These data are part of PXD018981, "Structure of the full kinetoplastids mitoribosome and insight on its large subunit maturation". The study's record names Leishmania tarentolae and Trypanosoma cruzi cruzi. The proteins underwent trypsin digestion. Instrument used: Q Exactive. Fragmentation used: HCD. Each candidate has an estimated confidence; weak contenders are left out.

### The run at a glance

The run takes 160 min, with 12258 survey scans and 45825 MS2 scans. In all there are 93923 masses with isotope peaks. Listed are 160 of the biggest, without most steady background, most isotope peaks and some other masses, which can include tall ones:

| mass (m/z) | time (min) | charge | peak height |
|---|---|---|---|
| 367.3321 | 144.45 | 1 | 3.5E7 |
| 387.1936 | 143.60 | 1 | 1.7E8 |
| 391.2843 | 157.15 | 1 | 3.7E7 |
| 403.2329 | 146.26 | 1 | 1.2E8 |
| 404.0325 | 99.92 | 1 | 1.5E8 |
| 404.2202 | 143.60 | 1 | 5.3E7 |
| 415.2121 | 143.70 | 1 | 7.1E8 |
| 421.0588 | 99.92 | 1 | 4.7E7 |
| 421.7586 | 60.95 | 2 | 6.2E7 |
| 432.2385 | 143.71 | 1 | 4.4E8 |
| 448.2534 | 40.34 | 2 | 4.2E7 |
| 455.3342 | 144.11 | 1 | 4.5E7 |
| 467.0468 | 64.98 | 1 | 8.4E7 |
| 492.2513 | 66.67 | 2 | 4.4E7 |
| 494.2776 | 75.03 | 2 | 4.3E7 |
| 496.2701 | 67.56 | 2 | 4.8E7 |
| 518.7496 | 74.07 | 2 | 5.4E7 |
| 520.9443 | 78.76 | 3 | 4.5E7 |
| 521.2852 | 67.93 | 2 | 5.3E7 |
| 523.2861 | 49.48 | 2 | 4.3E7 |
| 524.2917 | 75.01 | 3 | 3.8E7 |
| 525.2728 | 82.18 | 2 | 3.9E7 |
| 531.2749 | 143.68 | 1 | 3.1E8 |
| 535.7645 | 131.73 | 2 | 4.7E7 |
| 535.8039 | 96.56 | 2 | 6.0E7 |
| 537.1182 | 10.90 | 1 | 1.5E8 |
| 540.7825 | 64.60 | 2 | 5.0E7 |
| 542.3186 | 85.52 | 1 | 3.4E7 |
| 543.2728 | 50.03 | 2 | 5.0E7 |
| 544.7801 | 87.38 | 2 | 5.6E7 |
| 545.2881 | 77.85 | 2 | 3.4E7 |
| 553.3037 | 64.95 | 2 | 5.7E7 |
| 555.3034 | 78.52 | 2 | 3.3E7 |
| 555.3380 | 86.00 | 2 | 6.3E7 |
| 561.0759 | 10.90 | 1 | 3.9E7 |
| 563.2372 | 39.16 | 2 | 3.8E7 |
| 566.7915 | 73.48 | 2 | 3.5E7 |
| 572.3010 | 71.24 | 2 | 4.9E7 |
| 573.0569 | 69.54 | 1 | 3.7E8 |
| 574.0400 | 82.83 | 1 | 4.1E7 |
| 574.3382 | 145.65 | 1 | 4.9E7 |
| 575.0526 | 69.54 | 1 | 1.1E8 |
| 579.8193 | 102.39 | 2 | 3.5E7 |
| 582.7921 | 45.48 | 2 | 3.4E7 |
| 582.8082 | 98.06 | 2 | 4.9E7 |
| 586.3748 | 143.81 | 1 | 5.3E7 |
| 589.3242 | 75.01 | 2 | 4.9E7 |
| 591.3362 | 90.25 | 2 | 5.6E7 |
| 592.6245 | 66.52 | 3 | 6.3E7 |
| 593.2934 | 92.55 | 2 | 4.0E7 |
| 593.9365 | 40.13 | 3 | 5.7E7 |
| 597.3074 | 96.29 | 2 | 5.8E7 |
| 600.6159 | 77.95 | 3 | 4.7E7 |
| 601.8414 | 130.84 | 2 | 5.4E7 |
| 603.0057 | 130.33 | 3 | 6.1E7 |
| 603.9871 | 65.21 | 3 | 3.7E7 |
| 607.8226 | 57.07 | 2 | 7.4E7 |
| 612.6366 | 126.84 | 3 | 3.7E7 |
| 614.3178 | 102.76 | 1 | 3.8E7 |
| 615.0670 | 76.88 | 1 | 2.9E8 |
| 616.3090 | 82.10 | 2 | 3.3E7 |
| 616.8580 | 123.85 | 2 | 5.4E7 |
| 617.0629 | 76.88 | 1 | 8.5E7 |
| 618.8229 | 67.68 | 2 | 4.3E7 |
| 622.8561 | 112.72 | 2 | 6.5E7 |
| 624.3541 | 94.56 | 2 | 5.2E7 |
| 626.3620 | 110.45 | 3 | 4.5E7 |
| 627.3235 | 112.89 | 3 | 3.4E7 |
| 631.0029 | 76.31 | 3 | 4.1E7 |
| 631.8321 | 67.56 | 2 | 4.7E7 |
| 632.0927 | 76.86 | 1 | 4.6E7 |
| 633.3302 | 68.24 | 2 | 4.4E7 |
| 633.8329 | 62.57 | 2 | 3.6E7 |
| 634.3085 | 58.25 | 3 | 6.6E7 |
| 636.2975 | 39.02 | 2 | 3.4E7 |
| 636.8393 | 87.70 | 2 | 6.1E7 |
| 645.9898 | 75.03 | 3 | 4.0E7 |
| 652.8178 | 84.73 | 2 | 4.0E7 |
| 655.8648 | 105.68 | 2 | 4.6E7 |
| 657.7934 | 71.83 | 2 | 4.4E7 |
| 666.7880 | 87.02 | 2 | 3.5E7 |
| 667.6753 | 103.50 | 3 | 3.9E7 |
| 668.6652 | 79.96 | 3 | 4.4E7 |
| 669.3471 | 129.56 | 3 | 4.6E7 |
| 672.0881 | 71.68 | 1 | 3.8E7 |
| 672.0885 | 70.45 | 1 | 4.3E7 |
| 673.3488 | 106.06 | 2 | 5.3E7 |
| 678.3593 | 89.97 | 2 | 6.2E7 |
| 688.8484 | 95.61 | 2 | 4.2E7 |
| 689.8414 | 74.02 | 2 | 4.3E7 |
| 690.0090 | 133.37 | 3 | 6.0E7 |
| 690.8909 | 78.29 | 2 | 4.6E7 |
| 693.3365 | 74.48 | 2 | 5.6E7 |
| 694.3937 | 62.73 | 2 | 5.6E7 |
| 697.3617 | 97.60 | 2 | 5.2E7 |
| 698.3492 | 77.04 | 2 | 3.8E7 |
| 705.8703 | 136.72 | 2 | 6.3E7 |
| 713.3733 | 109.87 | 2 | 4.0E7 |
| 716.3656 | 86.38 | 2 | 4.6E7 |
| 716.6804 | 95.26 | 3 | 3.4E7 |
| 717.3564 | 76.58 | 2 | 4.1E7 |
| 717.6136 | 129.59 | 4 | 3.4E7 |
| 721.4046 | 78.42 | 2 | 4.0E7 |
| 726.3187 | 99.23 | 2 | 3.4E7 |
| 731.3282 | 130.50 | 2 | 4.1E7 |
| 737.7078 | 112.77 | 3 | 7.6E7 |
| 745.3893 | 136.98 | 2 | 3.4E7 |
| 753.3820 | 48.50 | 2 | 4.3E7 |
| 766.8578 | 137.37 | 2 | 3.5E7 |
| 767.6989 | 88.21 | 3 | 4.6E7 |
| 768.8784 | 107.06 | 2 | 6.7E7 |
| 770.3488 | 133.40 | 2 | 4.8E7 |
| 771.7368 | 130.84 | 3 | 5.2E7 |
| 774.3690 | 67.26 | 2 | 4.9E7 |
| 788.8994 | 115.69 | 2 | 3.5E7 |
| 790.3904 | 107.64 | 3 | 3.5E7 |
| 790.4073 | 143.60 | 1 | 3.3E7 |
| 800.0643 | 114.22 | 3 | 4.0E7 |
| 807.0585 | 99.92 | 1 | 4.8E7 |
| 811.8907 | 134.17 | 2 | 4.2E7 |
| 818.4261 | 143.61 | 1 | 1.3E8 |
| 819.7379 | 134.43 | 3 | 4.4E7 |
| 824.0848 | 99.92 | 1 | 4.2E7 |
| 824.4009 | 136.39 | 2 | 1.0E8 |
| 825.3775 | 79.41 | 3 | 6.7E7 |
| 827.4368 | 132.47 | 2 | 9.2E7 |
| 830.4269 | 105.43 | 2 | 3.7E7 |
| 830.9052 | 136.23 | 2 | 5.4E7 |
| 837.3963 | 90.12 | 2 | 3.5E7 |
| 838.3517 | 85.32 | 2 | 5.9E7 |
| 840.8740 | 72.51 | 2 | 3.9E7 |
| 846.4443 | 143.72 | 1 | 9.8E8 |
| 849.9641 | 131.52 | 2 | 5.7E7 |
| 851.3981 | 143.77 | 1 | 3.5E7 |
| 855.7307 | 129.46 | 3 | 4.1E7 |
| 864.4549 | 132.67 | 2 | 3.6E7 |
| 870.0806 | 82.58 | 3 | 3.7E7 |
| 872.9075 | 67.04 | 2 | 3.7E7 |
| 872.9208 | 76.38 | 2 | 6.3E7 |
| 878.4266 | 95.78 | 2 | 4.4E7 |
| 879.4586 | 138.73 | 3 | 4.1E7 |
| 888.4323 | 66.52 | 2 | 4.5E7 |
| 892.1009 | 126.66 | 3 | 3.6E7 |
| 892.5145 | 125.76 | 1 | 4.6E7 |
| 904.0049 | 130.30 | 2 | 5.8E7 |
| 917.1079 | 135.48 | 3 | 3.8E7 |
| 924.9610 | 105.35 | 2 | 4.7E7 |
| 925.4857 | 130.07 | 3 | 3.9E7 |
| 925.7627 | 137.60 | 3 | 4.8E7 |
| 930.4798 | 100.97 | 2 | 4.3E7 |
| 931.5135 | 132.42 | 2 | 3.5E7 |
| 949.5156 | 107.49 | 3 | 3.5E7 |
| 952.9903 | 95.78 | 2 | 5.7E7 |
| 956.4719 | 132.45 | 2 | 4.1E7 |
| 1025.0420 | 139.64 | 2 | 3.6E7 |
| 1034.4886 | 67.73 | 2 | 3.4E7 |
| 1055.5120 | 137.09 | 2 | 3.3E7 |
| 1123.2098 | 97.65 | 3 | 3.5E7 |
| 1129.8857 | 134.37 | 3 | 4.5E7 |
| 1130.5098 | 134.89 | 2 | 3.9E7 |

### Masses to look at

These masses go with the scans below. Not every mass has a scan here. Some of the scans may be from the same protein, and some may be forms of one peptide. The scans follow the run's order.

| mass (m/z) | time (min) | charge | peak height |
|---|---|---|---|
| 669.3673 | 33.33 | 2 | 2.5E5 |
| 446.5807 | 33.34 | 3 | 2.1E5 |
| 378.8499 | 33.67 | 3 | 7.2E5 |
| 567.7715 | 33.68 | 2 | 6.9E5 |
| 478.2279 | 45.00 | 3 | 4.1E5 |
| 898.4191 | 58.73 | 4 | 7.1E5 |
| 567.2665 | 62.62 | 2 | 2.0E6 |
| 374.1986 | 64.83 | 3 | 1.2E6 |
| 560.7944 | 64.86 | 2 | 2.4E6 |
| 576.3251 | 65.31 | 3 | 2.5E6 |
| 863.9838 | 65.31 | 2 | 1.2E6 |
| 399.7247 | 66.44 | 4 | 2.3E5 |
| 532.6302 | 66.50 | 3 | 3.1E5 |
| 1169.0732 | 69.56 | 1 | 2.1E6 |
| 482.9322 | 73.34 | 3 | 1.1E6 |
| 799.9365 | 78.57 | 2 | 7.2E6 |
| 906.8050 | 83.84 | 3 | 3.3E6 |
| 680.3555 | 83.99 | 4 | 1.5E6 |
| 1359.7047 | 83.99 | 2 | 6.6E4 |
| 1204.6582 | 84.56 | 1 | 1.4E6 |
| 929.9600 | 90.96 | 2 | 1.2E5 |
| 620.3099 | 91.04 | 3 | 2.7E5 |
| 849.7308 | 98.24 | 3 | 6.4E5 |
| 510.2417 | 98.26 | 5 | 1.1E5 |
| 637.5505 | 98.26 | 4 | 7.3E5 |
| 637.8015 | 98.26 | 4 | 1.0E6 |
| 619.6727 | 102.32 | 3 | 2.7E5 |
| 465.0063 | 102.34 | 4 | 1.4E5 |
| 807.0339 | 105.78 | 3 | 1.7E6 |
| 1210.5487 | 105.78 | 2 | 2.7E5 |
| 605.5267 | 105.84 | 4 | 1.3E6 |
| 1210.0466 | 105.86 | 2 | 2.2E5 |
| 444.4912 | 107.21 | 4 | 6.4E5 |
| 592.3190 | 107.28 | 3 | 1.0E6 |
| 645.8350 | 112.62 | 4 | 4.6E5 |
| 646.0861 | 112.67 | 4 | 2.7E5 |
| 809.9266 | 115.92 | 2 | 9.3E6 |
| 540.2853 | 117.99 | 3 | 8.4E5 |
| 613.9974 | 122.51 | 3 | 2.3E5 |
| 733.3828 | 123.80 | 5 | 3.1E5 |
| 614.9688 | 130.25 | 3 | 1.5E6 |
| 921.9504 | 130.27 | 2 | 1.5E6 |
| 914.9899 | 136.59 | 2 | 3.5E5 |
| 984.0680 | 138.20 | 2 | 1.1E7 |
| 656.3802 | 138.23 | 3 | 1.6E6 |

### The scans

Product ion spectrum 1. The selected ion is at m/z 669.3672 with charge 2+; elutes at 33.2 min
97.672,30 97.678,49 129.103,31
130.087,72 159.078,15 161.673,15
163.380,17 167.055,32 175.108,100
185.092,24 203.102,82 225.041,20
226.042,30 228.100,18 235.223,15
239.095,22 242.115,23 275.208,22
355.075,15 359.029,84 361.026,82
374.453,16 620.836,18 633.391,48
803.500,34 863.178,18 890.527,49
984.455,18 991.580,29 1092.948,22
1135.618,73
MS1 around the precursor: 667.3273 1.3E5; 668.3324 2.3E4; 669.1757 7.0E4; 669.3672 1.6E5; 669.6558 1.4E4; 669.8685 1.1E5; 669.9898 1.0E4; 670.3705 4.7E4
Annotation: y2 +KK (275.208) | y6 (633.391) | y8 +GI (803.500) | y9 +S (890.527) | y10 +T (991.580) | y12 +GS (1135.618) | b2 +TT (203.102) | y1-18 (129.103) | y1-17 (130.087) | b2-18 (185.092) | b3-18 (242.115) | a2 (175.108) | int. TG (159.078)
Sequence: TTGSTSGIGTSIKK [0.90]
From: Uncharacterized protein (LtaPh_1706900, A0A640KEJ8)

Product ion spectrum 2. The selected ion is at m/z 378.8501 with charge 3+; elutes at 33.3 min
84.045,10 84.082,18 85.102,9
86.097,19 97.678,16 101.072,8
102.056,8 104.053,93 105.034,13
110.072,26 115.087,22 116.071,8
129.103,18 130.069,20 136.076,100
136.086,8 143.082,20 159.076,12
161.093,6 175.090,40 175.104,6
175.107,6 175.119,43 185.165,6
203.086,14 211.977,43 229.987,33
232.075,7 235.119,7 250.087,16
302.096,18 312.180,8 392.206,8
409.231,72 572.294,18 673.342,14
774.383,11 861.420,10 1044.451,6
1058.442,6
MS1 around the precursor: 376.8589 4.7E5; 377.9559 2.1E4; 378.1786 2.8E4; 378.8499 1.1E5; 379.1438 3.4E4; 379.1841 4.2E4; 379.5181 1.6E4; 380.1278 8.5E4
Annotation: y1 +R (175.119) | y2 +H (312.180) | y3 +P (409.231) | y4 +Y (572.294) | y5 +T (673.342) | y6 +T (774.383) | y7 +S (861.420) | b2 +MA (203.086) | y3-17 (392.206) | a2 (175.090) | int. AA-28 (115.087) | int. AA (143.082) | int. AS (159.076) | int. PH (235.119) | imm(M) (104.053) | imm(H) (110.072) | imm(Y) (136.076)
Sequence: MAASTTYPHR [0.99]
From: Uncharacterized protein (LtaPh_1706900, A0A640KEJ8)

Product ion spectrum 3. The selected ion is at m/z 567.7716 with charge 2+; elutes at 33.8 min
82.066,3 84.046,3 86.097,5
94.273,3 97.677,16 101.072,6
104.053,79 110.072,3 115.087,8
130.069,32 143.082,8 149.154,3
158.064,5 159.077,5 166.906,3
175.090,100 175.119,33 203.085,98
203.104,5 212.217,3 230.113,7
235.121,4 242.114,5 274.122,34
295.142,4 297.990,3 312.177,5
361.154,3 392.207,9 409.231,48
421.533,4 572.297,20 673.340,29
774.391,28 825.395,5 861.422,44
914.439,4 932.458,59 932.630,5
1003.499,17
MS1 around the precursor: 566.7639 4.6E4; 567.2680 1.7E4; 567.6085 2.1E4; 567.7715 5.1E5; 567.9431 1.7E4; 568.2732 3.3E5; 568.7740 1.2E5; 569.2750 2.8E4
Same neutral mass as scan 2, in a different charge state and at about the same time. Shared peaks include scan 2's b2, y1, y2, y3, y4, y5, y6 and y7.
Annotation: y1 +R (175.119) | y2 +H (312.177) | y3 +P (409.231) | y4 +Y (572.297) | y5 +T (673.340) | y6 +T (774.391) | y7 +S (861.422) | y8 +A (932.458) | y9 +A (1003.499) | b2 +MA (203.085) | b3 +A (274.122) | b4 +S (361.154) | y3-17 (392.207) | a2 (175.090) | int. AA-28 (115.087) | int. AA (143.082) | int. AS (159.077) | int. TT (203.104) | int. AAS (230.113) | int. PH (235.121) | imm(M) (104.053) | imm(H) (110.072)
Sequence: MAASTTYPHR [0.99]
From: Uncharacterized protein (LtaPh_1706900, A0A640KEJ8)

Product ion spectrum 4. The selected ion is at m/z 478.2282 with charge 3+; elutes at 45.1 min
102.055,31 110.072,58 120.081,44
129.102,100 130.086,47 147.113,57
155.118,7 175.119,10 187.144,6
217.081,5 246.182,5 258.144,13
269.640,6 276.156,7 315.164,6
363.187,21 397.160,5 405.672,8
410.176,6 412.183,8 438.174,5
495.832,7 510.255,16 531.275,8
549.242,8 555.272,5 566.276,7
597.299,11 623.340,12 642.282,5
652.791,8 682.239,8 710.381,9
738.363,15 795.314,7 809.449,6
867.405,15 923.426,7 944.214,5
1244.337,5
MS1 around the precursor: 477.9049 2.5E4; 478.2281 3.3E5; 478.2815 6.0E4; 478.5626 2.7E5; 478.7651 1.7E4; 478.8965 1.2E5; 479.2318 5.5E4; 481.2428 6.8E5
Annotation: y1 +K (147.113) | y2 +E (276.156) | y3 +S (363.187) | y4 +F (510.255) | y5 +L (623.340) | y6 +D (738.363) | y7 +E (867.405) | y11^2 (652.791) | b3 +KAD (315.164) | b7^2 (405.672) | b8 +L (923.426) | y1-18 (129.102) | y1-17 (130.086) | y2-18 (258.144) | b4-17 (412.183) | b5-17 (549.242) | b7-17^2 (397.160) | int. SE (217.081) | int. ADNH (438.174) | imm(E) (102.055) | imm(H) (110.072) | imm(F) (120.081)
Sequence: KADNHEDLFSEK [0.99]
From: Uncharacterized protein (LtaPh_1706900, A0A640KEJ8)

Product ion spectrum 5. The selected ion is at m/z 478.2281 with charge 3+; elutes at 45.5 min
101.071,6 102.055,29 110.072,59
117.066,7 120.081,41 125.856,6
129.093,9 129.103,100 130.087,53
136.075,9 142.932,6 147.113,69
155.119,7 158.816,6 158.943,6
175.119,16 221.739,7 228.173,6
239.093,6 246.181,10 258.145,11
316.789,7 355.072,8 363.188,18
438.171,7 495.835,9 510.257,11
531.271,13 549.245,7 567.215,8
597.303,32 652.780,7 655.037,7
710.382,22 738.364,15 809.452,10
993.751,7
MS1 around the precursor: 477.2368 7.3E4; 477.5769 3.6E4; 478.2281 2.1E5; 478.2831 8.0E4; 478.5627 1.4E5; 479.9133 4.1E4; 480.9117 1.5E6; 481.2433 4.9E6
The same precursor as scan 4 and at about the same time. The peaks in common include that scan's y1, y3, y4 and y6.
Annotation: y1 +K (147.113) | y3 +SE (363.188) | y4 +F (510.257) | y6 +DL (738.364) | y1-18 (129.103) | y1-17 (130.087) | y2-18 (258.145) | b5-17 (549.245) | int. ADNH (438.171) | imm(E) (102.055) | imm(H) (110.072) | imm(F) (120.081)
Sequence: KADNHEDLFSEK [0.90]
From: Uncharacterized protein (LtaPh_1706900, A0A640KEJ8)

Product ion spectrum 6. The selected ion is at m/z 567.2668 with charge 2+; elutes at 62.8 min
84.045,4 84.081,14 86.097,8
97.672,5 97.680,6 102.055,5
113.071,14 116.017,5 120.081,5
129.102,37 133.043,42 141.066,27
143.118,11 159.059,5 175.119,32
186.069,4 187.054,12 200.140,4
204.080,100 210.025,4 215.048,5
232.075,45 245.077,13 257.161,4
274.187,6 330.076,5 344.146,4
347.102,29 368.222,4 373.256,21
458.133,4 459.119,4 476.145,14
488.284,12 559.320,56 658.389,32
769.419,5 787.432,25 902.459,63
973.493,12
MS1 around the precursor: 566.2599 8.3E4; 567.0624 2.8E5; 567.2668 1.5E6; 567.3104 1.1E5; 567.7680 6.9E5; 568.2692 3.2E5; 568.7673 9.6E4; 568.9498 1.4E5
Annotation: y1 +R (175.119) | y2 +V (274.187) | y3 +V (373.256) | y4 +D (488.284) | y5 +A (559.320) | y6 +V (658.389) | y7 +E (787.432) | y8 +D (902.459) | y9 +A (973.493) | b2 +C[+57.0215]A (232.075) | b3 +D (347.102) | b4 +E (476.145) | y2-17 (257.161) | y7-18 (769.419) | b4-18 (458.133) | a1 (133.043) | a2 (204.080) | int. DE (245.077) | int. DEV (344.146) | imm(E-18) (84.045) | imm(E) (102.055)
Sequence: C[+57.0215]ADEVADVVR [0.99]
From: Uncharacterized protein (LtaPh_1706900, A0A640KEJ8)

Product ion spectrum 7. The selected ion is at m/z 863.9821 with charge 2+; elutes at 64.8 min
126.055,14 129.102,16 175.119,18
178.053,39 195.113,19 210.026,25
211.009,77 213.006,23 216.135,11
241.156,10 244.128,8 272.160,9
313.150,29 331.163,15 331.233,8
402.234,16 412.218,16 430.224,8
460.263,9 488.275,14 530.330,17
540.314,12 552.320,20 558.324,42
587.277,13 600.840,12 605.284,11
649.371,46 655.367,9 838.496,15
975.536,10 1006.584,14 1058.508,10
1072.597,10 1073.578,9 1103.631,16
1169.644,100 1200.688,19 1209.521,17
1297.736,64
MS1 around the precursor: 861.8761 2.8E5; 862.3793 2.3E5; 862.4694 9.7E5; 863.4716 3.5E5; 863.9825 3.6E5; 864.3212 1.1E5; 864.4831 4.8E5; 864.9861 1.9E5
Annotation: y9 (838.496) | y11 +PA (1006.584) | y12 +P (1103.631) | y12^2 (552.320) | y13 +P (1200.688) | y13^2 (600.840) | y14 +P (1297.736) | y14^2 (649.371) | b4 (331.163) | b5 +V (430.224) | y1-18 (129.102) | b4-18 (313.150) | b5-18 (412.218) | a5 (402.234) | int. VSG (244.128)
Sequence: SVSGVPPPPAPPVGGAGRK [0.90]
From: Uncharacterized protein (LtaPh_1706900, A0A640KEJ8)

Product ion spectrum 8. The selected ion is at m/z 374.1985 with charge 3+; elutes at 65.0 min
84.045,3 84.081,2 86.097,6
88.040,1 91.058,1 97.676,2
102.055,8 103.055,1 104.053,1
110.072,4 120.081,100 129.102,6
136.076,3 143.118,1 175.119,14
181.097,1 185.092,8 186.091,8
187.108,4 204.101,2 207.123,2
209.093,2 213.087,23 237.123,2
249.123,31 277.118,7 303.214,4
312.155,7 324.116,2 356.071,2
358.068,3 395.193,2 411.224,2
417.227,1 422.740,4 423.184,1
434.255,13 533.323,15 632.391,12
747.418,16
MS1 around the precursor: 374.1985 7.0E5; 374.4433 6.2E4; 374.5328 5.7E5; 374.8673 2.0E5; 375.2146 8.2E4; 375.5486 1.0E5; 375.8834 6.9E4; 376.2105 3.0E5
Annotation: y1 +R (175.119) | y2 +K (303.214) | y3 +M (434.255) | y4 +V (533.323) | y5 +V (632.391) | y6 +D (747.418) | y7^2 +P (422.740) | b2 +FE (277.118) | y3-17 (417.227) | a2 (249.123) | int. PD-28 (185.092) | int. PD (213.087) | int. PDV (312.155) | int. PDVV (411.224) | imm(E-18) (84.045) | imm(K-17) (84.081) | imm(D) (88.040) | imm(E) (102.055) | imm(M) (104.053) | imm(F) (120.081)
Sequence: FEPDVVMKR [0.99]
From: Uncharacterized protein (LtaPh_1706900, A0A640KEJ8)

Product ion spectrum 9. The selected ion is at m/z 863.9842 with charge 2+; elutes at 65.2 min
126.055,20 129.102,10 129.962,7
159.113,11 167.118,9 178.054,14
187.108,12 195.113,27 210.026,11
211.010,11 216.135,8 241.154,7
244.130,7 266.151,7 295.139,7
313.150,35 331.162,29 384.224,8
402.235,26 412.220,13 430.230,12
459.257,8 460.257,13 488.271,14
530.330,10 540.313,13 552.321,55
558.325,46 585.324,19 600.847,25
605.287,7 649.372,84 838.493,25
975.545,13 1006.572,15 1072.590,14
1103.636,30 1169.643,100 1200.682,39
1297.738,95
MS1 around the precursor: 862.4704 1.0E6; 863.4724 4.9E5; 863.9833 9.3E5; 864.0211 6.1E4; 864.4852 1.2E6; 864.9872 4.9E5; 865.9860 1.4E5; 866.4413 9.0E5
Annotation: none
Sequence: unidentified

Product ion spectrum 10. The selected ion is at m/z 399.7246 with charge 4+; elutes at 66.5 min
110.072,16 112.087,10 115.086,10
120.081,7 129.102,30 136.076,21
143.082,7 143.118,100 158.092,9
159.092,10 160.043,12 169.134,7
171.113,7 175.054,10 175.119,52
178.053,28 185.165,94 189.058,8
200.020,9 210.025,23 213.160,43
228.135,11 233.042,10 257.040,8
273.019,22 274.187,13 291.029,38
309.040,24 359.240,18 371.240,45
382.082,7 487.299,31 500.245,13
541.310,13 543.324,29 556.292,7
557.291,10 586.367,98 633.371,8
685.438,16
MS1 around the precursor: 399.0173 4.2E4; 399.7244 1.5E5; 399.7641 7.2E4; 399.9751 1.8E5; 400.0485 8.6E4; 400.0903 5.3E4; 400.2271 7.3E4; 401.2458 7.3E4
Annotation: y1 +R (175.119) | y2 +V (274.187) | y3 +P (371.240) | y5 +YV (633.371) | b2 +GL (171.113) | b5 +VRD (541.310) | y1-17 (158.092) | a2 (143.118) | int. VRDE (500.245) | imm(H) (110.072) | imm(R-17) (112.087) | imm(Y) (136.076)
Sequence: GLVRDEHRYVPVR [0.99]
From: Uncharacterized protein (LtaPh_1706900, A0A640KEJ8)
Looks chimeric with: LVVQLAR, charge 2, m/z 399.76; its peaks: b2 (213.160) | y3 (359.240) | y4 (487.299) | y5 (586.367) | y6 (685.438)

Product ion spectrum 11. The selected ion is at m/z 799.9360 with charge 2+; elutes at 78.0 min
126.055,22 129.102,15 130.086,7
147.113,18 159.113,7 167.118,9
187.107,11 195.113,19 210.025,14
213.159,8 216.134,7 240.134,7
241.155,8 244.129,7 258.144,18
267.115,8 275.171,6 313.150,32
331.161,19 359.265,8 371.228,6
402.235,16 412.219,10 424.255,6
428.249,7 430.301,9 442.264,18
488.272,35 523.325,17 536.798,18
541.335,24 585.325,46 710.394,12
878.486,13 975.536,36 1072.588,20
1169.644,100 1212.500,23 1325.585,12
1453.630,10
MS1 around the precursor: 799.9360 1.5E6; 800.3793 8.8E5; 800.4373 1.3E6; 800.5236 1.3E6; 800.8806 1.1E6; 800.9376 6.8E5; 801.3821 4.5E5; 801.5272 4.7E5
Relative to scan 7, the neutral mass is about 128.09 Da lighter. The peaks in common include that scan's b4. Moved by the same mass, divided by the ion's charge: scan 7's y9 to 710.394 (y8 here), y11 to 878.486 (y10 here), y12 to 975.536 (y11 here), y12^2 to 488.272 (y11^2 here), y13 to 1072.588 (y12 here).
Annotation: y8 (710.394) | y10 +PA (878.486) | y11 +P (975.536) | y11^2 (488.272) | y12 +P (1072.588) | y12^2 (536.798) | y13 +P (1169.644) | y13^2 (585.325) | b2 +SV (187.107) | b4 +SG (331.161) | b4-18 (313.150) | b5-18 (412.219) | a2 (159.113) | int. PP-28 (167.118) | int. PP (195.113) | int. VSG (244.129)
Sequence: SVSGVPPPPAPPVGGAGR [0.90]
From: Uncharacterized protein (LtaPh_1706900, A0A640KEJ8)

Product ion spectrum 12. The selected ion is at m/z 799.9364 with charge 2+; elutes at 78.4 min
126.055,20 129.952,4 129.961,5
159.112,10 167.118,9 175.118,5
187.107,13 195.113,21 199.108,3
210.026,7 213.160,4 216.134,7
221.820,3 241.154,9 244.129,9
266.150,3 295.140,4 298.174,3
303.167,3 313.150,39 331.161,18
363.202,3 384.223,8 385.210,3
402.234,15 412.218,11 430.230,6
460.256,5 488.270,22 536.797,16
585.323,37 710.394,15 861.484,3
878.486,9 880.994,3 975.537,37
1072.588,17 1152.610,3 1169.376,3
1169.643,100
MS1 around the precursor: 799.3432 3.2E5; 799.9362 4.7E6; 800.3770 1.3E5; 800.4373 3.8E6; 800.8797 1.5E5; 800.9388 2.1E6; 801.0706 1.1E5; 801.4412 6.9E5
Same precursor as scan 11 and at about the same time. Recurring here: that scan's y8, y10, y11, y11^2, y12, y12^2, y13 and y13^2.
Annotation: y1 +R (175.118) | y8 (710.394) | y10 +PA (878.486) | y11 +P (975.537) | y11^2 (488.270) | y12 +P (1072.588) | y12^2 (536.797) | y13 +P (1169.643) | y13^2 (585.323) | b2 +SV (187.107) | b4 +SG (331.161) | b5 +V (430.230) | y13-17 (1152.610) | b4-18 (313.150) | b5-18 (412.218) | a2 (159.112) | a4 (303.167) | a5 (402.234) | int. PP-28 (167.118) | int. PP (195.113) | int. VSG (244.129) | int. PPA (266.150) | int. PPPA (363.202) | int. PPPPA (460.256)
Sequence: SVSGVPPPPAPPVGGAGR [0.90]
From: Uncharacterized protein (LtaPh_1706900, A0A640KEJ8)

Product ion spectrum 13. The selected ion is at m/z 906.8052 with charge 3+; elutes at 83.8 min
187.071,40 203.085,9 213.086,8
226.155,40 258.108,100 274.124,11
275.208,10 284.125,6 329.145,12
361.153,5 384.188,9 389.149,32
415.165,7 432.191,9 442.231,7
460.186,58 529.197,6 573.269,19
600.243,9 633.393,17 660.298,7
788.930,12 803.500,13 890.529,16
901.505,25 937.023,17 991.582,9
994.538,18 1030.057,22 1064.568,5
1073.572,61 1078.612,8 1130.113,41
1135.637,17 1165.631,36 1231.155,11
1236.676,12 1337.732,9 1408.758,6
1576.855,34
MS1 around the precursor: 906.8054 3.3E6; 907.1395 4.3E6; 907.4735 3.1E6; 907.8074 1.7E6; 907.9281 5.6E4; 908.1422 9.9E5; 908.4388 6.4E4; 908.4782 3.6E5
Compared with scan 1, this peptide measures about 1380.67 Da heavier. Shared peaks include that scan's y2, y6, y8, y9, y10 and y12.
Annotation: y2 +KK (275.208) | y6 (633.393) | y8 +GI (803.500) | y9 +S (890.529) | y10 +T (991.582) | y11 +S (1078.612) | y12 +G (1135.637) | y13 +T (1236.676) | y14 +T (1337.732) | y15 +A (1408.758) | y17 +PA (1576.855) | y17^2 (788.930) | y19^2 +PK (901.505) | y20^2 +A (937.023) | y21^2 +D (994.538) | y22^2 +A (1030.057) | y23^2 +S (1073.572) | y24^2 +L (1130.113) | y25^2 +A (1165.631) | y26^2 +M (1231.155) | b2 +DA (187.071) | b3 +A (258.108) | b4 +M (389.149) | b5 +A (460.186) | b6 +L (573.269) | b7 +S (660.298) | y23-18^2 (1064.568) | a4 (361.153) | a5 (432.191) | int. AM (203.085) | int. PK (226.155) | int. AAM (274.124) | int. DAP (284.125) | int. PAATT (442.231)
Sequence: DAAMALSADAPKPAATTGSTSGIGTSIKK [0.99]
From: Uncharacterized protein (LtaPh_1706900, A0A640KEJ8)

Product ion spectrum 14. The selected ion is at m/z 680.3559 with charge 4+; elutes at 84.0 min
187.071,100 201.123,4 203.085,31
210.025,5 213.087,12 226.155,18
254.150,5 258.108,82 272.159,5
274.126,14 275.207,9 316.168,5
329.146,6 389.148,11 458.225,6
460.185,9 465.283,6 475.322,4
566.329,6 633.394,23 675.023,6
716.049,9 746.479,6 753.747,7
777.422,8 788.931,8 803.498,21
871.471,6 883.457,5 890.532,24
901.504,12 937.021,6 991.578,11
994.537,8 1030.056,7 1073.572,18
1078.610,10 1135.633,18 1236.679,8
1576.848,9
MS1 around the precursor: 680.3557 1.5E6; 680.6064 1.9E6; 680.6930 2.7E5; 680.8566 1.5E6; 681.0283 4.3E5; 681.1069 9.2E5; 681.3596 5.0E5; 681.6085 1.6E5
Same neutral mass as scan 13, at another charge and at about the same time. The peaks in common include that scan's y13, y17, y17^2, y19^2, y20^2, y21^2, y22^2 and y23^2.
Annotation: y2 +KK (275.207) | y4 +SI (475.322) | y6 +GT (633.394) | y7 +I (746.479) | y8 +G (803.498) | y9 +S (890.532) | y10 +T (991.578) | y11 +S (1078.610) | y12 +G (1135.633) | y13 +T (1236.679) | y17 (1576.848) | y17^2 (788.931) | y19^2 +PK (901.504) | y20^2 +A (937.021) | y21^2 +D (994.537) | y22^2 +A (1030.056) | y23^2 +S (1073.572) | y23^3 (716.049) | y24^3 +L (753.747) | y25^3 +A (777.422) | b2 +DA (187.071) | b3 +A (258.108) | b4 +M (389.148) | b5 +A (460.185) | int. LS (201.123) | int. AM (203.085) | int. PK (226.155) | int. ALS-18 (254.150) | int. ALS (272.159) | int. MAL (316.168) | int. PKPAA (465.283) | int. PKPAAT (566.329)
Sequence: DAAMALSADAPKPAATTGSTSGIGTSIKK [0.99]
From: Uncharacterized protein (LtaPh_1706900, A0A640KEJ8)

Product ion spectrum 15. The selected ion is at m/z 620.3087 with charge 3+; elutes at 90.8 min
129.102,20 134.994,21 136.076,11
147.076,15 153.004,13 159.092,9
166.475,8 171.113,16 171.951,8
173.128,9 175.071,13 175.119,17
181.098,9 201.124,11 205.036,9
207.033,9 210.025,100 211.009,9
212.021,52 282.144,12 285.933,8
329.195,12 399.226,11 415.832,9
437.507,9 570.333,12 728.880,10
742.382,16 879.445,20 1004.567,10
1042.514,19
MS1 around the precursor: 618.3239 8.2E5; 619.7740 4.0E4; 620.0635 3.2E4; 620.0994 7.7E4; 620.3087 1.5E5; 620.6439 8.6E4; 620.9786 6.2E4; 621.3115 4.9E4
Annotation: y1 +R (175.119) | y3 +GP (329.195) | y5 +QL (570.333) | y7 +GD (742.382) | y8 +H (879.445) | y9 +Y (1042.514) | y13^2 (728.880) | b2 +SS (175.071) | a2 (147.076) | int. PTTV (399.226) | imm(Y) (136.076)
Sequence: SSMPTTVLYHGDQLGPR [0.99]
From: Uncharacterized protein (LtaPh_1706900, A0A640KEJ8)

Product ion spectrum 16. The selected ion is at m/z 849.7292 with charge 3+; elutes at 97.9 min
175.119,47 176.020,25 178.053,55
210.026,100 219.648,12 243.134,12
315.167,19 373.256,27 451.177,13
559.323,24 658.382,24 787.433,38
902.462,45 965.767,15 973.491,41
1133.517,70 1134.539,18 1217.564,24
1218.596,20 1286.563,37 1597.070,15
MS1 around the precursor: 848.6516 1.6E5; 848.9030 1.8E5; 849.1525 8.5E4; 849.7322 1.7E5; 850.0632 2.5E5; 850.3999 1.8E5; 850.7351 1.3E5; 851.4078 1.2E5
Relative to scan 6, this peptide measures about 1413.65 Da heavier. The peaks in common include scan 6's y1, y3, y5, y6, y7, y8 and y9.
Annotation: y1 +R (175.119) | y3 +VV (373.256) | y5 +AD (559.323) | y6 +V (658.382) | y7 +E (787.433) | y8 +D (902.462) | y9 +A (973.491) | y10 +C[+57.0215] (1133.517) | b3 +KAD (315.167) | b11 (1286.563)
Sequence: KADNHEDLFSEKC[+57.0215]ADEVADVVR [0.90]
From: Uncharacterized protein (LtaPh_1706900, A0A640KEJ8)

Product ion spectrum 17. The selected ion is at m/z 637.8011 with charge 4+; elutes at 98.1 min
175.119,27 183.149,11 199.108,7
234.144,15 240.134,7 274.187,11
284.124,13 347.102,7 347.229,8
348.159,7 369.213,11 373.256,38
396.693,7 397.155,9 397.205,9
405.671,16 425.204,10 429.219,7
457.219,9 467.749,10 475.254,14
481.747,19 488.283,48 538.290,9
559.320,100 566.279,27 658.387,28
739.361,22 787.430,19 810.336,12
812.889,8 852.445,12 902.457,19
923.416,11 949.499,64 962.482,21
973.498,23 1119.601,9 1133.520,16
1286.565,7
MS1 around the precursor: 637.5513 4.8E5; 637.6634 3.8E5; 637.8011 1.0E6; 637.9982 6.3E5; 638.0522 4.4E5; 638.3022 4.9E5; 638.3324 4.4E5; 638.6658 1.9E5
Annotation: y1 +R (175.119) | y2 +V (274.187) | y3 +V (373.256) | y4 +D (488.283) | y5 +A (559.320) | y6 +V (658.387) | y7 +E (787.430) | y8 +D (902.457) | y9 +A (973.498) | y10 +C[+57.0215] (1133.520) | y14^2 (812.889) | b6^2 (348.159) | b7 +D (810.336) | b7^2 (405.671) | b8 +L (923.416) | b11 +FSE (1286.565) | b7-17^2 (397.155) | int. C[+57.0215]AD (347.102)
Sequence: KADNHEDLFSEKC[+57.0215]ADEVADVVR with an M+1 precursor [0.99]
From: Uncharacterized protein (LtaPh_1706900, A0A640KEJ8)

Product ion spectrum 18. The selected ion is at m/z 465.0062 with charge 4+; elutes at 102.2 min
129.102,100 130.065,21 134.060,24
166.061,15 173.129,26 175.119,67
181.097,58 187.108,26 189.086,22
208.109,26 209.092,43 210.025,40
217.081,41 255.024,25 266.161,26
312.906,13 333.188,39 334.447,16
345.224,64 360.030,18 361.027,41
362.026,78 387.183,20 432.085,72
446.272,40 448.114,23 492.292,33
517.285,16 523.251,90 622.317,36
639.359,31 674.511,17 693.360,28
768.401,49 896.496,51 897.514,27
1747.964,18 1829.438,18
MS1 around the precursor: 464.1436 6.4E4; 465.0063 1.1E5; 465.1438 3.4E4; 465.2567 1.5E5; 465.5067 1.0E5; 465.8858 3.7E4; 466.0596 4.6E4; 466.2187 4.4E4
Annotation: y1 +R (175.119) | y3 +GL (345.224) | y4 +F (492.292) | y5 +F (639.359) | y6 +E (768.401) | y7 +K (896.496) | y8^2 +H (517.285) | b2-18 (208.109) | b2-17 (209.092) | b5-18 (523.251) | b6-18 (622.317) | b7-18 (693.360)
Sequence: QPVTDVAIHKEFFGLR [0.90]
From: Uncharacterized protein (LtaPh_1706900, A0A640KEJ8)

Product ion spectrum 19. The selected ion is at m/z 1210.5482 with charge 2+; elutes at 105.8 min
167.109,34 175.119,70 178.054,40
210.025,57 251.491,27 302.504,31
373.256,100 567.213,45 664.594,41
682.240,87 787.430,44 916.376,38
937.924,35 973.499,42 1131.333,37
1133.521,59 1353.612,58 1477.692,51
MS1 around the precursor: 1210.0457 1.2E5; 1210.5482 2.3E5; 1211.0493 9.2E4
Annotation: y1 +R (175.119) | y3 +VV (373.256) | y7 (787.430) | y9 +AD (973.499) | y10 +C[+57.0215] (1133.521) | y13 +SEK (1477.692) | b5 (567.213) | b6 +D (682.240)
Sequence: ADNHEDLFSEKC[+57.0215]ADEVADVVR with an M+1 precursor [0.90]
From: Uncharacterized protein (LtaPh_1706900, A0A640KEJ8)

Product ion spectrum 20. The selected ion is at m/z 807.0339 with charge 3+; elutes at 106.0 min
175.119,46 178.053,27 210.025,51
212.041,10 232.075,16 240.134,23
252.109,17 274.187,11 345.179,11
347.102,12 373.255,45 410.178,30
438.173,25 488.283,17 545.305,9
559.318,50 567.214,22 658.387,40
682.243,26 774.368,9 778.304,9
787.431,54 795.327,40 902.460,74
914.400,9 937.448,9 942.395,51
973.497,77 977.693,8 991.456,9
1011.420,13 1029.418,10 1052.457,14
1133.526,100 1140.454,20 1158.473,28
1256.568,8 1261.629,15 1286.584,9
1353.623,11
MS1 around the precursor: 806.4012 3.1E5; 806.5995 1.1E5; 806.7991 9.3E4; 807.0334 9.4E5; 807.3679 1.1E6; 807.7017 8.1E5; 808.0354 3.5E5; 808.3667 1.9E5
Relative to scan 16, this peptide measures about 128.09 Da lighter. Shared peaks include scan 16's y1, y3, y5, y6, y7, y8, y9 and y10. Moved by the same mass: scan 16's b11 to 1158.473 (b10 here).
Annotation: y1 +R (175.119) | y2 +V (274.187) | y3 +V (373.255) | y4 +D (488.283) | y5 +A (559.318) | y6 +V (658.387) | y7 +E (787.431) | y8 +D (902.460) | y9 +A (973.497) | y10 +C[+57.0215] (1133.526) | y11 +K (1261.629) | y17^2 (991.456) | b4 (438.173) | b5 +E (567.214) | b6 +D (682.243) | b7 +L (795.327) | b8 +F (942.395) | b9 +S (1029.418) | b10 +E (1158.473) | b11 +K (1286.584) | b7-17 (778.304) | b9-18 (1011.420) | b10-18 (1140.454) | a4 (410.178) | a8 (914.400) | int. C[+57.0215]A (232.075) | int. NH (252.109) | int. SEK (345.179) | int. C[+57.0215]AD (347.102)
Sequence: ADNHEDLFSEKC[+57.0215]ADEVADVVR [0.99]
From: Uncharacterized protein (LtaPh_1706900, A0A640KEJ8)

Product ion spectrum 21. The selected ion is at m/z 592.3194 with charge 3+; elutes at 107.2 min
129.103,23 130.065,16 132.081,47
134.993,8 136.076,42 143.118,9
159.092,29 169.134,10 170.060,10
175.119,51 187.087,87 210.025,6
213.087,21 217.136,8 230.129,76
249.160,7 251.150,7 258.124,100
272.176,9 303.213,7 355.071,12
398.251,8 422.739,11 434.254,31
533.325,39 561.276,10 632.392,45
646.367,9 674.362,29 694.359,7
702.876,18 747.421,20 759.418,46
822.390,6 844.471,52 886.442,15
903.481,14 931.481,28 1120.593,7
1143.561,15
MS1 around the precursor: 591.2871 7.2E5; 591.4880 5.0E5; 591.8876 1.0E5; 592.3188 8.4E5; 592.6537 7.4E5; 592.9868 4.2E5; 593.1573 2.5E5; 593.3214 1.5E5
Against scan 8, this peptide measures about 654.36 Da heavier. Shared peaks include scan 8's y1, y2, y3, y4, y5, y6 and y7^2. Moved by the same mass: that scan's b2 to 931.481 (b7 here).
Annotation: y1 +R (175.119) | y2 +K (303.213) | y3 +M (434.254) | y4 +V (533.325) | y5 +V (632.392) | y6 +D (747.421) | y7 +P (844.471) | y7^2 (422.739) | y9 +FE (1120.593) | y11^2 +QR (702.876) | y12^2 +I (759.418) | b2 +AW (258.124) | b7 (931.481) | b9 +PD (1143.561) | y11-17^2 (694.359) | a2 (230.129) | a7 (903.481) | int. PD (213.087) | int. IQR (398.251) | int. QRFE (561.276) | imm(W) (159.092)
Sequence: AWIQRFEPDVVMKR [0.99]
From: Uncharacterized protein (LtaPh_1706900, A0A640KEJ8)

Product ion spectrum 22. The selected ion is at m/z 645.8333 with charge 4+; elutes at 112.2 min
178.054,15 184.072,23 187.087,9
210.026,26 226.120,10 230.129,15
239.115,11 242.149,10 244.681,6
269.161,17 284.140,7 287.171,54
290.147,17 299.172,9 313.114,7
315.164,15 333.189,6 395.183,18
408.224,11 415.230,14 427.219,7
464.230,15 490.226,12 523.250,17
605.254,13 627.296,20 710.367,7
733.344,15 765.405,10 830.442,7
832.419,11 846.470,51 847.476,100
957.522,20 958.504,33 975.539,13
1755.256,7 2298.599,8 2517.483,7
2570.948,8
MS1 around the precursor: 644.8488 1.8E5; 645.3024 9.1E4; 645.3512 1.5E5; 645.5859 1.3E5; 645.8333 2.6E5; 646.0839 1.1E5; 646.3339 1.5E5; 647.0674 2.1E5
Annotation: y2 +DR (290.147) | y4 +AE (490.226) | y5 +D (605.254) | y6 +K (733.344) | y7 +V (832.419) | b3 +AWH (395.183) | b6 +TLT (710.367) | a2 (230.129)
Sequence: AWHTLTFKPWQLHTVKDAEDR with an M+1 precursor [0.85]; or another sequence or form [0.15]
From: Uncharacterized protein (LtaPh_1706900, A0A640KEJ8)

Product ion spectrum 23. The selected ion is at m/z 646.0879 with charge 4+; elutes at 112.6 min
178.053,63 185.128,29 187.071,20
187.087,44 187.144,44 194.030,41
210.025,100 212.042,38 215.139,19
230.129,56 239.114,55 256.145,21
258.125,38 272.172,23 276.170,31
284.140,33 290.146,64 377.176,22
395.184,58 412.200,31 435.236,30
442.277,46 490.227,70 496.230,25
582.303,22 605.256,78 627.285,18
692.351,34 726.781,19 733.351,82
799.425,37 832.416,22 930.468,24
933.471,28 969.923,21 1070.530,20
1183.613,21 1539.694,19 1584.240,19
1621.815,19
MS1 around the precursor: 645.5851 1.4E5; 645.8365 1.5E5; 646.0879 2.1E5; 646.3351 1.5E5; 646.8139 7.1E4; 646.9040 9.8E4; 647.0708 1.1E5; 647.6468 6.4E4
Annotation: y2 +DR (290.146) | y4 +AE (490.227) | y5 +D (605.256) | y6 +K (733.351) | y7 +V (832.416) | y8 +T (933.471) | y9 +H (1070.530) | y10 +L (1183.613) | b2 +AW (258.125) | b3 +H (395.184) | b4 +T (496.230) | b3-18 (377.176) | b6-18 (692.351) | a2 (230.129) | int. DA (187.071) | int. TL-28 (187.144) | int. TL (215.139) | int. HT (239.114) | int. PW-28 (256.145) | int. FK (276.170) | int. PW (284.140) | int. PWQ (412.200)
Sequence: AWHTLTFKPWQLHTVKDAEDR with an M+2 precursor [0.99]
From: Uncharacterized protein (LtaPh_1706900, A0A640KEJ8)

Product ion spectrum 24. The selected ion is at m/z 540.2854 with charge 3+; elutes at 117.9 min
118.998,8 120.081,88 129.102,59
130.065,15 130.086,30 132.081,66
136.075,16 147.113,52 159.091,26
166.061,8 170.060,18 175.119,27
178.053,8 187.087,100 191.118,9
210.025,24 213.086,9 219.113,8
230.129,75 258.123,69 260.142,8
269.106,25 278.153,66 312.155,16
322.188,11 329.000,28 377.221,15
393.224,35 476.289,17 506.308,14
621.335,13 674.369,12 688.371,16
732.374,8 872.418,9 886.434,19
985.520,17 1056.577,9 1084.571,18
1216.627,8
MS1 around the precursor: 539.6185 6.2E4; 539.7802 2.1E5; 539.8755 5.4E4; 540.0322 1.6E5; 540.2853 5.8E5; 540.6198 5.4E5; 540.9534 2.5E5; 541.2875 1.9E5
Compared with scan 21, this peptide measures about 156.10 Da lighter. The peaks in common include scan 21's b2. Moved by the same mass: that scan's y2 to 147.113 (y1 here), y3 to 278.153 (y2 here), y4 to 377.221 (y3 here), y5 to 476.289 (y4 here), y7 to 688.371 (y6 here).
Annotation: y1 +K (147.113) | y2 +M (278.153) | y3 +V (377.221) | y4 +V (476.289) | y6 +PD (688.371) | b2 +AW (258.123) | y1-18 (129.102) | y1-17 (130.086) | y2-18 (260.142) | a2 (230.129) | int. PD (213.086) | int. PDV (312.155) | imm(F) (120.081) | imm(W) (159.091)
Sequence: AWIQRFEPDVVMK [0.98]
From: Uncharacterized protein (LtaPh_1706900, A0A640KEJ8)

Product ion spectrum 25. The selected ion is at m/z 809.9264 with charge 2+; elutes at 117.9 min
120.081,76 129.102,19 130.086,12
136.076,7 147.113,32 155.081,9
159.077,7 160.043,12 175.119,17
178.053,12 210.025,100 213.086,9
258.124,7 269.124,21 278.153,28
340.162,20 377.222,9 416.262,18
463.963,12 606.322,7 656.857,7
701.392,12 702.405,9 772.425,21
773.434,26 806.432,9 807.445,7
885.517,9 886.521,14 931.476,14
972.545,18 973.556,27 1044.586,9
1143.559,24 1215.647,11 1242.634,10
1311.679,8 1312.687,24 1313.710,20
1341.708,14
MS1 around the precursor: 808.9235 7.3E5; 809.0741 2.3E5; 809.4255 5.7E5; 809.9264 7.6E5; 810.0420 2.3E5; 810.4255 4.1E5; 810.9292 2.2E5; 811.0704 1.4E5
Same neutral mass as scan 24, at another charge and at about the same time. Shared peaks include scan 24's b2, y1, y2 and y3.
Annotation: y1 +K (147.113) | y2 +M (278.153) | y3 +V (377.222) | b2 +AW (258.124) | b7 (931.476) | b9 +PD (1143.559) | b10 +V (1242.634) | b11 +V (1341.708) | y1-18 (129.102) | y1-17 (130.086) | imm(F) (120.081)
Sequence: AWIQRFEPDVVMK [0.99]
From: Uncharacterized protein (LtaPh_1706900, A0A640KEJ8)
Looks chimeric with: SAFPGNASLAAVDQLR, charge 2, m/z 808.92; its peaks: b2 (159.077) | y1 (175.119) | y3 (416.262) | y6 (701.392) | y8 (885.517) | y9 (972.545)

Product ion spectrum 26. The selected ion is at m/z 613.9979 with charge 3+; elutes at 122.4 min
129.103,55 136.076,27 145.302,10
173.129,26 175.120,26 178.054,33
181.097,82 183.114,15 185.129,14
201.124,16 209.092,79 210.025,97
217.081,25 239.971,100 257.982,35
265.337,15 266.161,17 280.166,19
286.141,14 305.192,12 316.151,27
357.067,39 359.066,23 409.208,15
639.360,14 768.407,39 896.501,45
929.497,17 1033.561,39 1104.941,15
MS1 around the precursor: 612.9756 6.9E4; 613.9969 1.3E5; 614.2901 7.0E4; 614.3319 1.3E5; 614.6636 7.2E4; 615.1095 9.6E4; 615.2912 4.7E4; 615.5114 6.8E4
Against scan 18, this peptide measures about 17.02 Da lighter. Recurring here: that scan's y1, y5, y6 and y7.
Annotation: y1 +R (175.120) | y5 (639.360) | y6 +E (768.407) | y7 +K (896.501) | y8 +H (1033.561) | b2 +[-17.0265]-QP (209.092) | b4 +VT (409.208) | a2 (181.097) | a3 (280.166) | int. DVA (286.141) | int. VTD (316.151)
Sequence: [-17.0265]-QPVTDVAIHKEFFGLR [0.90]
From: Uncharacterized protein (LtaPh_1706900, A0A640KEJ8)

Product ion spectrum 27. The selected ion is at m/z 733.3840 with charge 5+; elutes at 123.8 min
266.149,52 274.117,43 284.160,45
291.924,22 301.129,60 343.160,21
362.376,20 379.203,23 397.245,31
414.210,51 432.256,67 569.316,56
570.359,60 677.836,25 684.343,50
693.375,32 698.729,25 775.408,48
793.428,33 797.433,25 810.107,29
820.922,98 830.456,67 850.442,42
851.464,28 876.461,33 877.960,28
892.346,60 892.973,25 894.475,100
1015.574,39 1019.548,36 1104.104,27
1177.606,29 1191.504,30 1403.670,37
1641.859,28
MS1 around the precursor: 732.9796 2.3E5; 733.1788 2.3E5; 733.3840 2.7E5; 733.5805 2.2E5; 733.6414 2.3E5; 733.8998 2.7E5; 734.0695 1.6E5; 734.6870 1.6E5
Annotation: y4 (432.256) | y5 +H (569.316) | y6 +D (684.343) | y7 +L (797.433) | y19^3 (698.729) | b8 (892.346) | b11 +PTT (1191.504) | b13 +VL (1403.670)
Sequence: DAEDRSSMPTTVLYHGDQLGPRPLIILDHSVAR with an M+3 precursor [0.90]
From: Uncharacterized protein (LtaPh_1706900, A0A640KEJ8)

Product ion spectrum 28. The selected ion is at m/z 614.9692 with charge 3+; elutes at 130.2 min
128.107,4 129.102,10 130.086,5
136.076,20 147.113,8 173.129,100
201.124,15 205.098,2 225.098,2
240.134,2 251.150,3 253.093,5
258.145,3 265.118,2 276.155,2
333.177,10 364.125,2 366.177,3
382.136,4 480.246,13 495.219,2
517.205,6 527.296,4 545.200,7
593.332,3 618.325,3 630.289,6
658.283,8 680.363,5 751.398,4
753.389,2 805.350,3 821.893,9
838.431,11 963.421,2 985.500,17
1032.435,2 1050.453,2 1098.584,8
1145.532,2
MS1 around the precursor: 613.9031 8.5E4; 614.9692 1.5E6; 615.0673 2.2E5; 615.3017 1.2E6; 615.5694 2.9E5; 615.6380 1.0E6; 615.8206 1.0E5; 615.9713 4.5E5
Annotation: y1 +K (147.113) | y2 +E (276.155) | y3 +G (333.177) | y4 +F (480.246) | y5 +I (593.332) | y6 +S (680.363) | y7 +A (751.398) | y8 +S (838.431) | y9 +F (985.500) | y10 +L (1098.584) | y11^2 +H (618.325) | y14^2 +YED (821.893) | b2 +SL (201.124) | y1-18 (129.102) | y1-17 (130.086) | y2-18 (258.145) | b10-18 (1145.532) | a2 (173.129) | int. FG (205.098) | int. DH-28 (225.098) | int. HL (251.150) | int. DH (253.093) | int. EDH-18 (364.125) | int. DHL (366.177) | int. EDH (382.136) | int. EDHL (495.219) | int. YEDH (545.200) | imm(Y) (136.076)
Sequence: SLYEDHLFSASIFGEK [0.99]
From: Uncharacterized protein (LtaPh_1706900, A0A640KEJ8)

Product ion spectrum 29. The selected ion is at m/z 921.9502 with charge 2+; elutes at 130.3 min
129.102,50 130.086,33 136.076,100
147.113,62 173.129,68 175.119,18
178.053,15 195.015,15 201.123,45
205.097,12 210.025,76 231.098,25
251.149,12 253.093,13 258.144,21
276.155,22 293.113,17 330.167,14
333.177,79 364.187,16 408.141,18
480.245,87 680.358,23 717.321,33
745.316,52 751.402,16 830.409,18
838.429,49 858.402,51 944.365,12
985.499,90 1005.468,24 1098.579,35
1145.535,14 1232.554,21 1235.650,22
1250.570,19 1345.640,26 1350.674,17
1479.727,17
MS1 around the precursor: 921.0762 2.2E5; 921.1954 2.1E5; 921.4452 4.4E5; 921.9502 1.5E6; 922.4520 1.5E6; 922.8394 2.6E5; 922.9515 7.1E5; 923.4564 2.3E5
The same neutral mass as scan 28, at another charge and at about the same time. Shared peaks include scan 28's y2, y3, y4, y6, y7, y8, y9 and y10.
Annotation: y1 +K (147.113) | y2 +E (276.155) | y3 +G (333.177) | y4 +F (480.245) | y6 +SI (680.358) | y7 +A (751.402) | y8 +S (838.429) | y9 +F (985.499) | y10 +L (1098.579) | y11 +H (1235.650) | y12 +D (1350.674) | b2 +SL (201.123) | b3 +Y (364.187) | b6 +EDH (745.316) | b7 +L (858.402) | b8 +F (1005.468) | b11 +SAS (1250.570) | y1-18 (129.102) | y1-17 (130.086) | y2-18 (258.144) | b10-18 (1145.535) | b11-18 (1232.554) | b12-18 (1345.640) | a2 (173.129) | a6 (717.321) | a7 (830.409) | int. FG (205.097) | int. HL (251.149) | int. DH (253.093) | int. YE (293.113) | int. YED (408.141) | imm(Y) (136.076)
Sequence: SLYEDHLFSASIFGEK [0.99]
From: Uncharacterized protein (LtaPh_1706900, A0A640KEJ8)

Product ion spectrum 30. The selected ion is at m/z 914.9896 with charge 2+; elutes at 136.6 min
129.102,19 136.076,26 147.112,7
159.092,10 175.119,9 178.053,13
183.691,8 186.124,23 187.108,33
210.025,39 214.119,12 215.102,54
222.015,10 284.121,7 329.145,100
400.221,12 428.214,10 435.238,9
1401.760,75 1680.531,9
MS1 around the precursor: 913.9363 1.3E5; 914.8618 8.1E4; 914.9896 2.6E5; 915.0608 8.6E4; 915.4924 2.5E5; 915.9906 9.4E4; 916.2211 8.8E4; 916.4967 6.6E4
Annotation: y1 +K (147.112) | y13 (1401.760) | b2 +DV (215.102) | b3 +N (329.145) | b4 +V (428.214) | y1-18 (129.102) | a2 (187.108) | a4 (400.221) | int. VN-28 (186.124) | int. VN (214.119)
Sequence: DVNVPPAELSFAIESLK [0.90]
From: Uncharacterized protein (LtaPh_1706900, A0A640KEJ8)

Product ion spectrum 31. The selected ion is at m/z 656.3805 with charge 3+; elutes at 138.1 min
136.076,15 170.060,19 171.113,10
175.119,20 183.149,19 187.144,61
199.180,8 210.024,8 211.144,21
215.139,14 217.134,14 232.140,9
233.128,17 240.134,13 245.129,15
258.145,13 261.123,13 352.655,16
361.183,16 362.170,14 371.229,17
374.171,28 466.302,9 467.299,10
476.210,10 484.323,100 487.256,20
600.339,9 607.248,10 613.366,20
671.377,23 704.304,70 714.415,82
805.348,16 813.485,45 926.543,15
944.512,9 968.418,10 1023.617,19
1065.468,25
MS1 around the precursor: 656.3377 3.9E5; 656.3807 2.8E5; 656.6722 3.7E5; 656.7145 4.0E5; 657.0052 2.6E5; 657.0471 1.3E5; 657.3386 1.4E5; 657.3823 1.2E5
Annotation: y1 +R (175.119) | y4 +PLV (484.323) | y5 +E (613.366) | y6 +T (714.415) | y7 +V (813.485) | y9 +PL (1023.617) | b2 +IG (171.113) | b3 +S (258.145) | b4 +L (371.229) | b9 (944.512) | y4-17 (467.299) | b3-18 (240.134) | b5-18 (466.302) | int. PL-28 (183.149) | int. PL (211.144)
Sequence: IGSLLLMDTPLVTEPLVR [0.99]
From: Uncharacterized protein (LtaPh_1706900, A0A640KEJ8)

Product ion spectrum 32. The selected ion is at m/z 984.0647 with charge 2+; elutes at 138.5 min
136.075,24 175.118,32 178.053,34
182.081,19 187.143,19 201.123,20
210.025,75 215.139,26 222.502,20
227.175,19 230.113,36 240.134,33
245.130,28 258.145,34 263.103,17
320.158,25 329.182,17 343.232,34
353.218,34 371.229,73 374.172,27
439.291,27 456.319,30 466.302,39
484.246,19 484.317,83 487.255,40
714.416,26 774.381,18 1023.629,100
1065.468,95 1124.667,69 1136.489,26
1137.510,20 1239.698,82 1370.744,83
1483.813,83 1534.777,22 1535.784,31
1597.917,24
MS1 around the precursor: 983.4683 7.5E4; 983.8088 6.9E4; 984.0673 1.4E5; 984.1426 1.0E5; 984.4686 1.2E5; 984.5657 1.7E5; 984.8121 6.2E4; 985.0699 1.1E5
Same neutral mass as scan 31, at another charge and at about the same time. The peaks in common include that scan's b3, b4, y1, y6 and y9.
Annotation: y1 +R (175.118) | y6 (714.416) | y9 +PLV (1023.629) | y10 +T (1124.667) | y11 +D (1239.698) | y12 +M (1370.744) | b3 +IGS (258.145) | b4 +L (371.229) | b5 +L (484.317) | b14 (1483.813) | b3-18 (240.134) | b4-18 (353.218) | b5-18 (466.302) | a4 (343.232) | a5 (456.319) | int. SL (201.123) | int. LL (227.175)
Sequence: IGSLLLMDTPLVTEPLVR [0.99]
From: Uncharacterized protein (LtaPh_1706900, A0A640KEJ8)

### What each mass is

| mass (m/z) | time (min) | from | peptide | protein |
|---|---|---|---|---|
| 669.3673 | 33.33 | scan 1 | TTGSTSGIGTSIKK | Uncharacterized protein (A0A640KEJ8) |
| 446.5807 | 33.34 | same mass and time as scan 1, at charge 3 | TTGSTSGIGTSIKK | Uncharacterized protein (A0A640KEJ8) |
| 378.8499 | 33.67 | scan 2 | MAASTTYPHR | Uncharacterized protein (A0A640KEJ8) |
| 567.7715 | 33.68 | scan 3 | MAASTTYPHR | Uncharacterized protein (A0A640KEJ8) |
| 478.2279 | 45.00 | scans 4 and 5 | KADNHEDLFSEK | Uncharacterized protein (A0A640KEJ8) |
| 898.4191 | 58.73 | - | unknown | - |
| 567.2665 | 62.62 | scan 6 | C[+57.0215]ADEVADVVR | Uncharacterized protein (A0A640KEJ8) |
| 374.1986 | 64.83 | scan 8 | FEPDVVMKR | Uncharacterized protein (A0A640KEJ8) |
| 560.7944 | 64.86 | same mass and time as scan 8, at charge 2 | FEPDVVMKR | Uncharacterized protein (A0A640KEJ8) |
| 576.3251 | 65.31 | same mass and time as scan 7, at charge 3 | SVSGVPPPPAPPVGGAGRK | Uncharacterized protein (A0A640KEJ8) |
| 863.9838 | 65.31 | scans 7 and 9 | SVSGVPPPPAPPVGGAGRK | Uncharacterized protein (A0A640KEJ8) |
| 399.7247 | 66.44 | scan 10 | GLVRDEHRYVPVR | Uncharacterized protein (A0A640KEJ8) |
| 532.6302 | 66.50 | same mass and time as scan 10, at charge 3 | GLVRDEHRYVPVR | Uncharacterized protein (A0A640KEJ8) |
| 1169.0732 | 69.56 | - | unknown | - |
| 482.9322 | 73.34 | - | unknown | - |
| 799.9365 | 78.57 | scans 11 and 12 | SVSGVPPPPAPPVGGAGR | Uncharacterized protein (A0A640KEJ8) |
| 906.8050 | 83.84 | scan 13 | DAAMALSADAPKPAATTGSTSGIGTSIKK | Uncharacterized protein (A0A640KEJ8) |
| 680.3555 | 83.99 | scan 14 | DAAMALSADAPKPAATTGSTSGIGTSIKK | Uncharacterized protein (A0A640KEJ8) |
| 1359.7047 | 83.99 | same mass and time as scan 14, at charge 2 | DAAMALSADAPKPAATTGSTSGIGTSIKK | Uncharacterized protein (A0A640KEJ8) |
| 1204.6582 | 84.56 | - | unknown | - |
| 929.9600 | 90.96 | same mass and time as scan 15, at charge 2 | SSMPTTVLYHGDQLGPR | Uncharacterized protein (A0A640KEJ8) |
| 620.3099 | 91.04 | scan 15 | SSMPTTVLYHGDQLGPR | Uncharacterized protein (A0A640KEJ8) |
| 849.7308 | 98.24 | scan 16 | KADNHEDLFSEKC[+57.0215]ADEVADVVR | Uncharacterized protein (A0A640KEJ8) |
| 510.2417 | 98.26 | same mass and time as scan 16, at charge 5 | KADNHEDLFSEKC[+57.0215]ADEVADVVR | Uncharacterized protein (A0A640KEJ8) |
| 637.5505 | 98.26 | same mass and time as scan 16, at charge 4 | KADNHEDLFSEKC[+57.0215]ADEVADVVR | Uncharacterized protein (A0A640KEJ8) |
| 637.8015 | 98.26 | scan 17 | KADNHEDLFSEKC[+57.0215]ADEVADVVR with an M+1 precursor | Uncharacterized protein (A0A640KEJ8) |
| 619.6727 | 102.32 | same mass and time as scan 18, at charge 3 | QPVTDVAIHKEFFGLR | Uncharacterized protein (A0A640KEJ8) |
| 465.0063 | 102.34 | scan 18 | QPVTDVAIHKEFFGLR | Uncharacterized protein (A0A640KEJ8) |
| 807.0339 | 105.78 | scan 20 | ADNHEDLFSEKC[+57.0215]ADEVADVVR | Uncharacterized protein (A0A640KEJ8) |
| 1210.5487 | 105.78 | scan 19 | ADNHEDLFSEKC[+57.0215]ADEVADVVR with an M+1 precursor | Uncharacterized protein (A0A640KEJ8) |
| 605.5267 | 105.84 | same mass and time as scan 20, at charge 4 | ADNHEDLFSEKC[+57.0215]ADEVADVVR | Uncharacterized protein (A0A640KEJ8) |
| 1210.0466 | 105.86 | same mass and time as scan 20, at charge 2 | ADNHEDLFSEKC[+57.0215]ADEVADVVR | Uncharacterized protein (A0A640KEJ8) |
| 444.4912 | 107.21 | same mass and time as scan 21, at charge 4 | AWIQRFEPDVVMKR | Uncharacterized protein (A0A640KEJ8) |
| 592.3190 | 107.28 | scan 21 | AWIQRFEPDVVMKR | Uncharacterized protein (A0A640KEJ8) |
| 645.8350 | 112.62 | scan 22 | AWHTLTFKPWQLHTVKDAEDR with an M+1 precursor | Uncharacterized protein (A0A640KEJ8) |
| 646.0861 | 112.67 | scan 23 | AWHTLTFKPWQLHTVKDAEDR with an M+2 precursor | Uncharacterized protein (A0A640KEJ8) |
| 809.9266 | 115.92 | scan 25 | AWIQRFEPDVVMK | Uncharacterized protein (A0A640KEJ8) |
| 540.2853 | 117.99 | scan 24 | AWIQRFEPDVVMK | Uncharacterized protein (A0A640KEJ8) |
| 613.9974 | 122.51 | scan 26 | [-17.0265]-QPVTDVAIHKEFFGLR | Uncharacterized protein (A0A640KEJ8) |
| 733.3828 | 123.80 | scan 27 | DAEDRSSMPTTVLYHGDQLGPRPLIILDHSVAR with an M+3 precursor | Uncharacterized protein (A0A640KEJ8) |
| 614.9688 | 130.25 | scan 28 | SLYEDHLFSASIFGEK | Uncharacterized protein (A0A640KEJ8) |
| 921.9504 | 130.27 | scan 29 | SLYEDHLFSASIFGEK | Uncharacterized protein (A0A640KEJ8) |
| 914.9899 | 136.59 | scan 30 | DVNVPPAELSFAIESLK | Uncharacterized protein (A0A640KEJ8) |
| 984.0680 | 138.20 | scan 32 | IGSLLLMDTPLVTEPLVR | Uncharacterized protein (A0A640KEJ8) |
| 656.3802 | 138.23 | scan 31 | IGSLLLMDTPLVTEPLVR | Uncharacterized protein (A0A640KEJ8) |

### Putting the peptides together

- Scans 1, 2, 3, 4, 5, 6, 7, 8, 10, 11, 12, 13, 14, 15, 16, 17, 18, 19, 20, 21, 22, 23, 24, 25, 26, 27, 28, 29, 30, 31 and 32: 20 peptides of Uncharacterized protein (LtaPh_1706900, A0A640KEJ8). These scans cover residues 18-65, 71-119, 200-227, 241-257, 273-301, 318-333 and 340-375 of its 416 residues.